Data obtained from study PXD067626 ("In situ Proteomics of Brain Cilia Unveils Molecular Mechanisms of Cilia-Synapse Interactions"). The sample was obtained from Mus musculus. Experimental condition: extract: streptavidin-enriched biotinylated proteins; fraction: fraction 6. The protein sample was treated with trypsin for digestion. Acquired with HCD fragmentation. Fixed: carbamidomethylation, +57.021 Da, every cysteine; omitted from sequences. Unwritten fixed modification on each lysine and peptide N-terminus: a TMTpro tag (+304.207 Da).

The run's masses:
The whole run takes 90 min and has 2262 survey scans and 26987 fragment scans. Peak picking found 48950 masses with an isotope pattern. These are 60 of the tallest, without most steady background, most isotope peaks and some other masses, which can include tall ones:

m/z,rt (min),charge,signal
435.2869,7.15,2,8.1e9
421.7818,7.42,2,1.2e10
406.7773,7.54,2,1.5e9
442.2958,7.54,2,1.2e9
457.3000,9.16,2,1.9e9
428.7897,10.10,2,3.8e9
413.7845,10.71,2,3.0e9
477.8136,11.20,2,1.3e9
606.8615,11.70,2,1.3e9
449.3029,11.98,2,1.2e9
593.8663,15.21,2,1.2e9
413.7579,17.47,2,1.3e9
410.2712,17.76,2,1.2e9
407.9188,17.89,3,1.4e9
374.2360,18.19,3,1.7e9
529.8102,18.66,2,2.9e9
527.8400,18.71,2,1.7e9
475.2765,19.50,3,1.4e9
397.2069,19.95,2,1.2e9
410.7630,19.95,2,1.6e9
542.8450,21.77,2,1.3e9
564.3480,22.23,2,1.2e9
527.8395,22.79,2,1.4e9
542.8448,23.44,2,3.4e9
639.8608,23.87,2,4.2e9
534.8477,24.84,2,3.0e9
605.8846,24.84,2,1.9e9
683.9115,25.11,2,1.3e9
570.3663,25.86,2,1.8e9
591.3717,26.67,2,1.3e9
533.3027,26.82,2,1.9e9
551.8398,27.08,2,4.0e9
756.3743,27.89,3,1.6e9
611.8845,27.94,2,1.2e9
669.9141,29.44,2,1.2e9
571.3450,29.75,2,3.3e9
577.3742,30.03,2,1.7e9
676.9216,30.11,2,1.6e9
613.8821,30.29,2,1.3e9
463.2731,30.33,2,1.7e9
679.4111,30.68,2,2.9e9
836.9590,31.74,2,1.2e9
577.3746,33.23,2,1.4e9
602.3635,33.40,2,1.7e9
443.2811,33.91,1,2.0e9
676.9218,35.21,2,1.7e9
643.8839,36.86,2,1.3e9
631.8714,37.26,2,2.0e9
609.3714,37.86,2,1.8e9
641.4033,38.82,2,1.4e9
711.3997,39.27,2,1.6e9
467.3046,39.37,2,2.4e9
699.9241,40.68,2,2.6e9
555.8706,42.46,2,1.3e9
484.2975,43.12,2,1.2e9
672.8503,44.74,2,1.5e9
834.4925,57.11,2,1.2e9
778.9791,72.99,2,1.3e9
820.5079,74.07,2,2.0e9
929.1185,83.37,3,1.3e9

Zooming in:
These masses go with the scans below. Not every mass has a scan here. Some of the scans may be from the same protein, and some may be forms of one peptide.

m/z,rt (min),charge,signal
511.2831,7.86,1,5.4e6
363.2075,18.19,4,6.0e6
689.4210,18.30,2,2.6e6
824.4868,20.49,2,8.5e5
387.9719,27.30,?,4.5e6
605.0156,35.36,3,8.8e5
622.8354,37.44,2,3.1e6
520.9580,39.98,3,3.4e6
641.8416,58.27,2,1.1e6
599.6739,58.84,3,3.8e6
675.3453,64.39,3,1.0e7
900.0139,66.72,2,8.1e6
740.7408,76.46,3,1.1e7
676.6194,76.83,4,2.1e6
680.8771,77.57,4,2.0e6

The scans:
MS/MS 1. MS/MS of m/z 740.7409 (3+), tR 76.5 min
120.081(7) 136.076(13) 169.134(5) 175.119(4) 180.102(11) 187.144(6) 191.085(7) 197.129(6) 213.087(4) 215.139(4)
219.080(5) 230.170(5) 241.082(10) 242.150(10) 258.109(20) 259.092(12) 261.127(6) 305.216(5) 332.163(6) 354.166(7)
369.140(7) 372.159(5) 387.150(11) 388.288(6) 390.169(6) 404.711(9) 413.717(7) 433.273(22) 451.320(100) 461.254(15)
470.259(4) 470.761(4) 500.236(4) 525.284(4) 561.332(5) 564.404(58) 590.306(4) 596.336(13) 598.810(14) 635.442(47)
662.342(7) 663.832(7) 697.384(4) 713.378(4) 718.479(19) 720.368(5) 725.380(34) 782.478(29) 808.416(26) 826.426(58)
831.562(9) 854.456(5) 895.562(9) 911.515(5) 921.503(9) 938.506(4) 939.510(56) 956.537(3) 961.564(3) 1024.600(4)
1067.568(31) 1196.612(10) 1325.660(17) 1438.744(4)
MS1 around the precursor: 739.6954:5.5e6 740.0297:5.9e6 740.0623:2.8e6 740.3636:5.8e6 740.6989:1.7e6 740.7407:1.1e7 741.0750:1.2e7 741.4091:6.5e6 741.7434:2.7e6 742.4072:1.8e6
Ion assignments: 451.320 y1, 564.404 y2, 635.442 y3, 782.478 y4, 895.562 y5, 1024.600 y6, 433.273 b1, 596.336 b2, 725.380 b3, 826.426 b4, 939.510 b5, 1067.568 b6, 1196.612 b7, 1325.660 b8, 1438.744 b9, 718.479 y4-CH4SO, 831.562 y5-CH4SO, 808.416 b4-H2O, 921.503 b5-H2O, 697.384 a3, 911.515 a5, 187.144 internal TL-CO, 191.085 internal M[Oxidation]A-CO, 197.129 internal TL-H2O, 215.139 internal TL, 219.080 internal M[Oxidation]A, 241.082 internal EE-H2O, 242.150 internal LQ, 258.109 internal QE, 259.092 internal EE, 261.127 internal LM[Oxidation], 332.163 internal LM[Oxidation]A, 369.140 internal QEE-H2O, 372.159 internal ELM[Oxidation]-H2O, 387.150 internal QEE, 390.169 internal ELM[Oxidation], 500.236 internal LQEE, 136.076 imm(Y), 305.216 intact tag
Possible peptides: {"QYETLQEELM[Oxidation]ALK": 0.99}
Protein: Keratin, type I cytoskeletal 9 (KRT9, P35527, Homo sapiens) (or a close relative), a common contaminant

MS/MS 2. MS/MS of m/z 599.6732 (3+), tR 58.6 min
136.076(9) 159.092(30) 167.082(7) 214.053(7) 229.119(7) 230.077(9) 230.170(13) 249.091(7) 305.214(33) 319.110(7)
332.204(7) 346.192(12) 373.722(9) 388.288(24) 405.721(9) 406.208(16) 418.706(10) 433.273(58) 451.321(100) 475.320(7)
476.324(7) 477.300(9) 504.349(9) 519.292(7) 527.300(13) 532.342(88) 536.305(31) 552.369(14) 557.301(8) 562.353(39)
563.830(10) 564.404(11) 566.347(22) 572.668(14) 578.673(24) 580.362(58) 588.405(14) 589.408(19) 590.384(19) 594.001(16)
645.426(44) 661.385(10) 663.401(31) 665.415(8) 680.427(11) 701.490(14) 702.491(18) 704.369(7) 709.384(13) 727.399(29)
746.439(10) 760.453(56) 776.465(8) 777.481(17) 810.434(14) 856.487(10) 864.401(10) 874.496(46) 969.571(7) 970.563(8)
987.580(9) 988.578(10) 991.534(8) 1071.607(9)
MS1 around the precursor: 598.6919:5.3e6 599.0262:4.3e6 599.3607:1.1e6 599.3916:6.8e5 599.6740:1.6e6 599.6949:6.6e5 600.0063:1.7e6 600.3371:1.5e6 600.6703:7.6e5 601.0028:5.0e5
Ion assignments: 451.321 y1, 580.362 y2, 727.399 y3, 810.434 y4, 405.721 y4 2+, 433.273 b1, 532.342 b2, 645.426 b3, 760.453 b4, 874.496 b5, 987.580 b6, 562.353 y2-H2O, 663.401 y3-CH4SO, 709.384 y3-H2O, 746.439 y4-CH4SO, 373.722 y4-CH4SO 2+, 856.487 b5-H2O, 969.571 b6-H2O, 504.349 a2, 594.001 prec-NH3 3+, 229.119 internal LD, 230.077 internal DN, 305.214 intact tag, 988.578 b6 iso1
Possible peptides: {"QVLDNLT[Dehydrated]M[Oxidation]EK": 0.80, "QVLDNLTM[Oxidation]E[Dehydrated]K": 0.05}
The peaks do not settle the modification site.
Protein: Keratin, type I cytoskeletal 9 (KRT9, P35527, Homo sapiens) (or a close relative), a common contaminant

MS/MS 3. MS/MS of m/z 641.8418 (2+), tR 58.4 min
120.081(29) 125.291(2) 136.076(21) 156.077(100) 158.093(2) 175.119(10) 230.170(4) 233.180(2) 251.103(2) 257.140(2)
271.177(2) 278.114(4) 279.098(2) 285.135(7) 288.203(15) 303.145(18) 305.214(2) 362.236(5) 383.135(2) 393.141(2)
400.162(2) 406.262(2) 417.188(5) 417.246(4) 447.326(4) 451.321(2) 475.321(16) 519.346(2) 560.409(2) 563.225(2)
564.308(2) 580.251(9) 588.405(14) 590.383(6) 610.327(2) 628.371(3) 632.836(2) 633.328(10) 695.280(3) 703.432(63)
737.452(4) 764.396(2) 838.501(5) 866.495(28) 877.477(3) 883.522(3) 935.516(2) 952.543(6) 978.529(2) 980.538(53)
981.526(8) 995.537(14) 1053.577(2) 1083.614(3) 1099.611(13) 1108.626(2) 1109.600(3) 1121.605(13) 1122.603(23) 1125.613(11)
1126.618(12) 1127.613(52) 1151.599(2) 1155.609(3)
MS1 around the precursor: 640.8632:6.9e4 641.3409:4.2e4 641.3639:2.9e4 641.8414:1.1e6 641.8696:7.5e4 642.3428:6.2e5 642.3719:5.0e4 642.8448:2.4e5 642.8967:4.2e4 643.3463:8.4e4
Ion assignments: 156.077 y1, 303.145 y2, 417.188 y3, 580.251 y4, 695.280 y5, 362.236 b1, 475.321 b2, 588.405 b3, 703.432 b4, 866.495 b5, 980.538 b6, 1127.613 b7, 285.135 y2-H2O, 400.162 y3-NH3, 563.225 y4-NH3, 1109.600 b7-H2O, 447.326 a2, 560.409 a3, 838.501 a5, 952.543 a6, 1099.611 a7, 632.836 prec-H2O 2+, 633.328 prec-NH3 2+, 251.103 internal DY-CO, 278.114 internal YN, 279.098 internal DY, 393.141 internal DYN, 120.081 imm(F), 136.076 imm(Y), 305.214 intact tag
Possible peptides: {"GLIDYNFH": 0.99}
Protein: Ras-related GTP-binding protein C (Rragc, Q99K70) (or a close relative)

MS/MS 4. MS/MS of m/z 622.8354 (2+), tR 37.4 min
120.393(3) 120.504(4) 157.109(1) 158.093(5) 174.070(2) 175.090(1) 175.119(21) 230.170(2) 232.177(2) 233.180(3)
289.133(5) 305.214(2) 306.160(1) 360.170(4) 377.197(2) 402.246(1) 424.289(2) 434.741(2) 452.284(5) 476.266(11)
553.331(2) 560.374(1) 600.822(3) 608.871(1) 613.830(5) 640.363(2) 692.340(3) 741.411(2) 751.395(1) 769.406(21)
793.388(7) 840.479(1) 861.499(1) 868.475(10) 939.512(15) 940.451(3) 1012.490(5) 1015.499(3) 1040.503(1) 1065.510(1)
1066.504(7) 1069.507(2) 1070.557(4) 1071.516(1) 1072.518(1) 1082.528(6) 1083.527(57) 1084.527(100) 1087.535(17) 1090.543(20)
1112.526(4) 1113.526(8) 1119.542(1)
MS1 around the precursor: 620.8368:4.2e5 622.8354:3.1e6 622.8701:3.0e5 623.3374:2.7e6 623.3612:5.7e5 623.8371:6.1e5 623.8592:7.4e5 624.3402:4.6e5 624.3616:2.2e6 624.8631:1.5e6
Ion assignments: 175.119 y1, 306.160 y2, 377.197 y3, 476.266 y4, 692.340 y6, 793.388 y7, 452.284 b1, 553.331 b2, 640.363 b3, 769.406 b4, 868.475 b5, 939.512 b6, 1070.557 b7, 157.109 y1-H2O, 158.093 y1-NH3, 289.133 y2-NH3, 360.170 y3-NH3, 751.395 b4-H2O, 424.289 a1, 741.411 a4, 840.479 a5, 613.830 prec-H2O 2+, 305.214 intact tag
Possible peptides: {"FTSEVAMR": 0.99}
Protein: Sacsin (Sacs, Q9JLC8)

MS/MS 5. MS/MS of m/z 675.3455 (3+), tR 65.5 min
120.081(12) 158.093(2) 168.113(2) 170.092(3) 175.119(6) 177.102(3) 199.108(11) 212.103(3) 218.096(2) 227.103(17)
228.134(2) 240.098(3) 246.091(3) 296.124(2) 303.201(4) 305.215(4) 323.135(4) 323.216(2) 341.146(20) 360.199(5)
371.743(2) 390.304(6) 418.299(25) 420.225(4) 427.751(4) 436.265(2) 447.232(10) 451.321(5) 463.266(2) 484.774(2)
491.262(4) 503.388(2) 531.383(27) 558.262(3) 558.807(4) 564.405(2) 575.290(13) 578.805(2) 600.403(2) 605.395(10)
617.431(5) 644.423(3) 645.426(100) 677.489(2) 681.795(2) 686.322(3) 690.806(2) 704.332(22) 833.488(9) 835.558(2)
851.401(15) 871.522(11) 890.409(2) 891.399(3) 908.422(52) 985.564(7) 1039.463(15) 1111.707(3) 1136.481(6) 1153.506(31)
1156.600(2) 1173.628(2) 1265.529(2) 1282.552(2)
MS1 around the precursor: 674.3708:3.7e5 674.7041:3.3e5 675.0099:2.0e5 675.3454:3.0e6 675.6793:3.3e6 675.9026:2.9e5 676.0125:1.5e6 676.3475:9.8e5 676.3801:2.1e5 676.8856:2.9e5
Ion assignments: 175.119 y1, 360.199 y3, 447.232 y4, 575.290 y5, 704.332 y6, 851.401 y7, 908.422 y8, 1039.463 y9, 1153.506 y10, 1282.552 y11, 418.299 b1, 531.383 b2, 645.426 b3, 871.522 b5, 985.564 b6, 1173.628 b8, 158.093 y1-NH3, 558.262 y5-NH3, 686.322 y6-H2O, 890.409 y8-H2O, 891.399 y8-NH3, 1136.481 y10-NH3, 1265.529 y11-NH3, 681.795 y12-NH3 2+, 1156.600 b8-NH3, 390.304 a1, 503.388 a2, 617.431 a3, 199.108 internal PE-CO, 212.103 internal NP, 218.096 internal NM-CO, 227.103 internal PE, 228.134 internal IN, 246.091 internal NM, 323.135 internal NPE-H2O, 341.146 internal NPE, 120.081 imm(F), 305.215 intact tag
Possible peptides: {"LINPENMGFEQSGQR": 0.99}
Protein: Sacsin (Sacs, Q9JLC8)

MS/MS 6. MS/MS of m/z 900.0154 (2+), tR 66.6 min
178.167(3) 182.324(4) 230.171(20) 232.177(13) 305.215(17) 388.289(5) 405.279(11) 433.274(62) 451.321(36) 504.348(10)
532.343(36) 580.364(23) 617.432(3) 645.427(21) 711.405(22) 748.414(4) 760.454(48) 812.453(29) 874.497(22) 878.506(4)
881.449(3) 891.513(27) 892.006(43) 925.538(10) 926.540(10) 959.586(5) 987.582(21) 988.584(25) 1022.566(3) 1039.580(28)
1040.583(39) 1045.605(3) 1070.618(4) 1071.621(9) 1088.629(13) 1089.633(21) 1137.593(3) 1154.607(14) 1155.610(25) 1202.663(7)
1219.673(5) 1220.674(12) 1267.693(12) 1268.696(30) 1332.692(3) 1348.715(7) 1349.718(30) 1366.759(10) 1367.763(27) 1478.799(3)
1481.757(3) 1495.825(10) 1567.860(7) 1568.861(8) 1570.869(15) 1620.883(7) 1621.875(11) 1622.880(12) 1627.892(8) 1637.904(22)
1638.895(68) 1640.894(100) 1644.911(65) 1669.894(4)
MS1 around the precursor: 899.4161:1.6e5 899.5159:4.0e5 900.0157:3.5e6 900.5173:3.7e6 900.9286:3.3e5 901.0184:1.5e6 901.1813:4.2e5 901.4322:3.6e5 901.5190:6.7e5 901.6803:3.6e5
Ion assignments: 451.321 y1, 580.364 y2, 711.405 y3, 812.453 y4, 925.538 y5, 1039.580 y6, 1154.607 y7, 1267.693 y8, 1366.759 y9, 433.274 b1, 532.343 b2, 645.427 b3, 760.454 b4, 874.497 b5, 987.582 b6, 1088.629 b7, 1219.673 b8, 1348.715 b9, 1070.618 b7-H2O, 405.279 a1, 504.348 a2, 617.432 a3, 959.586 a6, 305.215 intact tag, 926.540 y5 iso1, 988.584 b6 iso1
Possible peptides: {"QVLDNLTMEK": 0.99}
Protein: Keratin, type I cytoskeletal 9 (KRT9, P35527, Homo sapiens) (or a close relative), a common contaminant

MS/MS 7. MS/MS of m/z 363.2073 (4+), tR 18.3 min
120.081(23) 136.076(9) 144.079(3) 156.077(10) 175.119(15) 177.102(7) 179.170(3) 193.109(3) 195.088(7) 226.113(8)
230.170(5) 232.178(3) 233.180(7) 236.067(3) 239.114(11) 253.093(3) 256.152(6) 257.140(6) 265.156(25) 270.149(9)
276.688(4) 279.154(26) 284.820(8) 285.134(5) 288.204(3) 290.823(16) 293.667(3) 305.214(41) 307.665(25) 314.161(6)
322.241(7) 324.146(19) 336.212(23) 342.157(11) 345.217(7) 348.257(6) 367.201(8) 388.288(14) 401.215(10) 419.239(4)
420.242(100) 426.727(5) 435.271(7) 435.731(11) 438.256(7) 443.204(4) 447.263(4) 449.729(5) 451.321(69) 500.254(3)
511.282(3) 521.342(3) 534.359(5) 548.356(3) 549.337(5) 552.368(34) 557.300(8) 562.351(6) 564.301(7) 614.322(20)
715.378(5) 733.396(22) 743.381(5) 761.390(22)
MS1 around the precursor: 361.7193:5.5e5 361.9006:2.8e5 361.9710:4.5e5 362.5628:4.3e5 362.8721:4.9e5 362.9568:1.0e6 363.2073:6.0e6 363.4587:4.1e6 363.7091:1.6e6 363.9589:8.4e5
Ion assignments: 451.321 y1, 552.368 y2, 276.688 y2 2+, 345.217 y3 2+, 447.263 y5 2+, 420.242 b1, 557.300 b2, 279.154 b2 2+, 614.322 b3, 307.665 b3 2+, 761.390 b4, 449.729 b5 2+, 500.254 b6 2+, 534.359 y2-H2O, 336.212 y3-H2O 2+, 438.256 y5-H2O 2+, 270.149 b2-H2O 2+, 743.381 b4-H2O, 733.396 a4, 195.088 internal HG, 239.114 internal HT, 257.140 internal FH-CO, 285.134 internal FH, 342.157 internal HGF, 443.204 internal GFHT, 120.081 imm(F), 305.214 intact tag
Possible peptides: {"DHGFHTK": 0.99}
Protein: Sacsin (Sacs, Q9JLC8)

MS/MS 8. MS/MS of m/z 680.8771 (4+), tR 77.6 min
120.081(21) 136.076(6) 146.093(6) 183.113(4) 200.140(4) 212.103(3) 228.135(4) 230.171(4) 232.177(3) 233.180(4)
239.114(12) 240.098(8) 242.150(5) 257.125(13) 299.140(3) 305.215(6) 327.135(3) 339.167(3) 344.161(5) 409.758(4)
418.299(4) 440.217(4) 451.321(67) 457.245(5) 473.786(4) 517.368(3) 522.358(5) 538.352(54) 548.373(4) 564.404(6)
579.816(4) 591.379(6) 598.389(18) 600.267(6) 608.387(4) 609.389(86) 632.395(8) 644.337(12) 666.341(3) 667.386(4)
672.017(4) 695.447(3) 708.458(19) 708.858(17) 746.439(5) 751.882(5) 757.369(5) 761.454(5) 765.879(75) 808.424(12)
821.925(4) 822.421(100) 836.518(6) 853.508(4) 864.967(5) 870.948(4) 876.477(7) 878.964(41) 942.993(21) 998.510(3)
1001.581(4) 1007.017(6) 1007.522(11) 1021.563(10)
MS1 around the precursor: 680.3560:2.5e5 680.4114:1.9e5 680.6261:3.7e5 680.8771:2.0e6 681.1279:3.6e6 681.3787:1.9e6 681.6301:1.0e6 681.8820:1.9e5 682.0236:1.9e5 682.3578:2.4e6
Ion assignments: 451.321 y1, 538.352 y2, 609.389 y3, 708.458 y4, 836.518 y5, 418.299 b1, 517.368 b2, 632.395 b3, 746.439 b4, 1021.563 b6, 579.816 b7 2+, 644.337 b8 2+, 708.858 b9 2+, 765.879 b10 2+, 822.421 b11 2+, 878.964 b12 2+, 942.993 b13 2+, 1007.017 b14 2+, 591.379 y3-H2O, 409.758 y5-H2O 2+, 473.786 y6-H2O 2+, 876.477 b5-NH3, 757.369 b10-NH3 2+, 998.510 b14-NH3 2+, 200.140 internal NL-CO, 228.135 internal NL, 242.150 internal LQ, 257.125 internal QQ, 120.081 imm(F), 305.215 intact tag, 1007.522 b14 2+ iso1
Possible peptides: {"LVDNFQHEENLLQQVASK": 0.99}
Protein: E3 ubiquitin-protein ligase TRIP12 (Trip12, G5E870)

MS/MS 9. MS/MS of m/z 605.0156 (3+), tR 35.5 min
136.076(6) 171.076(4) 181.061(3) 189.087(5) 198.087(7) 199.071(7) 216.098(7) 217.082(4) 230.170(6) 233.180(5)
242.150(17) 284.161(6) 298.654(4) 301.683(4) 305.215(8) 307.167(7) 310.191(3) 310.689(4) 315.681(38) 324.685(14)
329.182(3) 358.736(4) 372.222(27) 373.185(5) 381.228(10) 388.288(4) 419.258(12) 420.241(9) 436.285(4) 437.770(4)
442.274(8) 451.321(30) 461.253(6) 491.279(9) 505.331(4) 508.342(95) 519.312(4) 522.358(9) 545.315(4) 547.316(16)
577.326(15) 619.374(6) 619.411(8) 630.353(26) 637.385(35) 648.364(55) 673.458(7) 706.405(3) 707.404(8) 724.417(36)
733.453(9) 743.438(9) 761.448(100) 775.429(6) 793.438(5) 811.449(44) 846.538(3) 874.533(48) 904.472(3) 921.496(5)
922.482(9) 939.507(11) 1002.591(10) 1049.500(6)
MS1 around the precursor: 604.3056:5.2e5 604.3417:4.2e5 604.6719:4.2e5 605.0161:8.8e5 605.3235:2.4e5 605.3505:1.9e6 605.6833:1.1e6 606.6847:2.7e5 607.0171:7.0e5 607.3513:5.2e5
Ion assignments: 451.321 y1, 508.342 y2, 637.385 y3, 724.417 y4, 811.449 y5, 939.507 y6, 419.258 b1, 547.316 b2, 648.364 b3, 761.448 b4, 874.533 b5, 1002.591 b6, 619.374 y3-H2O, 310.191 y3-H2O 2+, 706.405 y4-H2O, 793.438 y5-H2O, 921.496 y6-H2O, 922.482 y6-NH3, 461.253 y6-H2O 2+, 630.353 b3-H2O, 743.438 b4-H2O, 733.453 a4, 846.538 a5, 189.087 internal SE-CO, 198.087 internal QS-H2O, 199.071 internal SE-H2O, 216.098 internal QS, 217.082 internal SE, 242.150 internal LQ, 329.182 internal LQS, 305.215 intact tag
Possible peptides: {"NQTLLQSSEGK": 0.99}
Protein: Sacsin (Sacs, Q9JLC8)

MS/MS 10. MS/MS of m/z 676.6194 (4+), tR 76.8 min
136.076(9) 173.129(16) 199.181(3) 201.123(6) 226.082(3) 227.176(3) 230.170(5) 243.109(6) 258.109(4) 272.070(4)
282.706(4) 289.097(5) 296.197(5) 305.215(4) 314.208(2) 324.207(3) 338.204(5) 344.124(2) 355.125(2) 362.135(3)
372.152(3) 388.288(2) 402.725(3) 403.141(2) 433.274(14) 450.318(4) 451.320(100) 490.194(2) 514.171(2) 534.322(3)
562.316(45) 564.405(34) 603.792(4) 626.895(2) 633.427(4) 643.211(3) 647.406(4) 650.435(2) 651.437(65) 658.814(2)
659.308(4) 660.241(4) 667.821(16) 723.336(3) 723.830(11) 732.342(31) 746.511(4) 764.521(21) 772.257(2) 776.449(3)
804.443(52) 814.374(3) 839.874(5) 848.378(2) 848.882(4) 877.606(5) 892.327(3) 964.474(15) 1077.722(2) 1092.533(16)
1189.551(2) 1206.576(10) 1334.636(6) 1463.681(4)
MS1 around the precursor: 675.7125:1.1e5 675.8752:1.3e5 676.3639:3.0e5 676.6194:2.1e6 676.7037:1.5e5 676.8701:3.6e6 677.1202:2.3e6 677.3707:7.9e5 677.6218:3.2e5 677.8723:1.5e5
Ion assignments: 451.320 y1, 564.405 y2, 282.706 y2 2+, 651.437 y3, 764.521 y4, 877.606 y5, 1077.722 y7, 433.274 b1, 562.316 b2, 804.443 b4, 964.474 b5, 1092.533 b6, 1206.576 b7, 1334.636 b8, 1463.681 b9, 633.427 y3-H2O, 746.511 y4-H2O, 1189.551 b7-NH3, 534.322 a2, 647.406 a3, 776.449 a4, 173.129 internal SL-CO, 199.181 internal LL-CO, 201.123 internal SL, 227.176 internal LL, 243.109 internal QN, 258.109 internal QE, 289.097 internal CQ, 296.197 internal SLL-H2O, 314.208 internal SLL, 372.152 internal NQE, 403.141 internal CQN, 136.076 imm(Y), 305.215 intact tag
Possible peptides: {"QEIECQNQEYSLLLSIK": 0.99}
Protein: Keratin, type I cytoskeletal 9 (KRT9, P35527, Homo sapiens) (or a close relative), a common contaminant

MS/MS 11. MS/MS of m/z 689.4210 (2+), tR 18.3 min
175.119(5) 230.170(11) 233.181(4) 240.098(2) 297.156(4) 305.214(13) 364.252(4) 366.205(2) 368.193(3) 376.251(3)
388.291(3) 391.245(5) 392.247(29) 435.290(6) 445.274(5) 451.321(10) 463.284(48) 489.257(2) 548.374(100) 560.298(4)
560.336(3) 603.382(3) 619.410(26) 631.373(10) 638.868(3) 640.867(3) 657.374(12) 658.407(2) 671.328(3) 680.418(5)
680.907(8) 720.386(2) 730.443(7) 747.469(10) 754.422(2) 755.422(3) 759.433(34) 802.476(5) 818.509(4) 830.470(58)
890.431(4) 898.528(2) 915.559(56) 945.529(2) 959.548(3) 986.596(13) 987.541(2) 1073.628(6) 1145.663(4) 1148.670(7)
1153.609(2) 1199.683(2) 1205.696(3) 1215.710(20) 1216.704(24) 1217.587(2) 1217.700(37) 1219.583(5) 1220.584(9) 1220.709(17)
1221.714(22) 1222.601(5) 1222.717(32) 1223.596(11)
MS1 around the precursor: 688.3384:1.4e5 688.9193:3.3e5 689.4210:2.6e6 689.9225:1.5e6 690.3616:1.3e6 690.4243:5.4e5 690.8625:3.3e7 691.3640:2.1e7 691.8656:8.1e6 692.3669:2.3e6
Ion assignments: 451.321 y1, 548.374 y2, 619.410 y3, 747.469 y4, 818.509 y5, 915.559 y6, 986.596 y7, 392.247 b1, 463.284 b2, 560.336 b3, 631.373 b4, 759.433 b5, 830.470 b6, 730.443 y4-NH3, 898.528 y6-NH3, 445.274 b2-H2O, 364.252 a1, 435.290 a2, 603.382 a4, 802.476 a6, 680.418 prec-H2O 2+, 680.907 prec-NH3 2+, 297.156 internal PAQ, 368.193 internal APAQ, 305.214 intact tag
Possible peptides: {"SAPAQAPK": 0.99}
Protein: Large ribosomal subunit protein eL29 (Rpl29, P47915)

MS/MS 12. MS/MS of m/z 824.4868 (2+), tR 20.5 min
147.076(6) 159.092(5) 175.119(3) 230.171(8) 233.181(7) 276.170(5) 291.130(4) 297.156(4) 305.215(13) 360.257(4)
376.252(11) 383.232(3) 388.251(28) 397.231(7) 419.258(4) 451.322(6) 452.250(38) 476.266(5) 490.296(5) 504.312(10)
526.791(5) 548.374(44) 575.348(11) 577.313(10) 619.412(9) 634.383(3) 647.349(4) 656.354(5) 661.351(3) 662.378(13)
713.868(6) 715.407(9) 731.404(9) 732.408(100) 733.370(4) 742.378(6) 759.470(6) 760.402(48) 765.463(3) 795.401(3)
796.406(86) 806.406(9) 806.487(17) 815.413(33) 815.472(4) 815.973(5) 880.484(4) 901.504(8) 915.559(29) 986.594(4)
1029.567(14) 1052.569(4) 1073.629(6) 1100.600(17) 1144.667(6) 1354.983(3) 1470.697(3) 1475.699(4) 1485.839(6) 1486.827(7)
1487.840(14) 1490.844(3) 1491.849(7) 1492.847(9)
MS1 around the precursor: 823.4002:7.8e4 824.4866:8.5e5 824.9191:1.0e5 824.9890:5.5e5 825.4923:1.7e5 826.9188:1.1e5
Compared with scan 11, this peptide measures about 270.13 Da heavier. Shared peaks include scan 11's y1, y2, y3, y6 and y7. Moved by the same mass: scan 11's b1 to 662.378 (b4 here), b4 to 901.504 (b7 here), b5 to 1029.567 (b8 here), b6 to 1100.600 (b9 here).
Ion assignments: 451.322 y1, 548.374 y2, 619.412 y3, 915.559 y6, 986.594 y7, 1073.629 y8, 1144.667 y9, 376.252 b1, 504.312 b2, 575.348 b3, 662.378 b4, 901.504 b7, 1029.567 b8, 1100.600 b9, 715.407 b5-H2O, 634.383 a4, 815.973 prec-NH3 2+, 297.156 internal PAQ, 305.215 intact tag
Possible peptides: {"AQASAPAQAPK": 0.99}
Protein: Large ribosomal subunit protein eL29 (Rpl29, P47915)

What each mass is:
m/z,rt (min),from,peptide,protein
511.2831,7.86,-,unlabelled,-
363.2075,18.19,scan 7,DHGFHTK,Sacs
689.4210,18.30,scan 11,SAPAQAPK,Rpl29
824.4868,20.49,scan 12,AQASAPAQAPK,Rpl29
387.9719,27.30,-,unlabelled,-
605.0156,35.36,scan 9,NQTLLQSSEGK,Sacs
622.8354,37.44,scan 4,FTSEVAMR,Sacs
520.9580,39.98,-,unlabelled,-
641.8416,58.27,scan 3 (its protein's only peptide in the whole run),GLIDYNFH,Rragc (or a close relative) (rests on one peptide)
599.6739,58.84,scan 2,QVLDNLT[Dehydrated]M[Oxidation]EK (site uncertain),"KRT9 of Homo sapiens (or a close relative), a contaminant"
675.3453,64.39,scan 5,LINPENMGFEQSGQR,Sacs
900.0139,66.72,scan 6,QVLDNLTMEK,"KRT9 of Homo sapiens (or a close relative), a contaminant"
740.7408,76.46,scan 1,QYETLQEELM[Oxidation]ALK,"KRT9 of Homo sapiens (or a close relative), a contaminant"
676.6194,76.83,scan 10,QEIECQNQEYSLLLSIK,"KRT9 of Homo sapiens (or a close relative), a contaminant"
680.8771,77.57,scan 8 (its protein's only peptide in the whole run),LVDNFQHEENLLQQVASK,Trip12 (rests on one peptide)

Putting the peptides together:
- Scans 1, 2, 6 and 10: 3 peptides of Keratin, type I cytoskeletal 9 (KRT9, P35527, Homo sapiens), a common contaminant. These scans cover residues 262-271, 277-289 and 428-444 of its 623 residues.
- Scans 4, 5, 7 and 9: 4 peptides of Sacsin (Sacs, Q9JLC8). These scans cover residues 1140-1150, 1445-1459, 3956-3962 and 4555-4562 of its 4582 residues.
- Scans 11 and 12: 2 peptides of Large ribosomal subunit protein eL29 (Rpl29, P47915). These scans cover residues 135-145 of its 160 residues.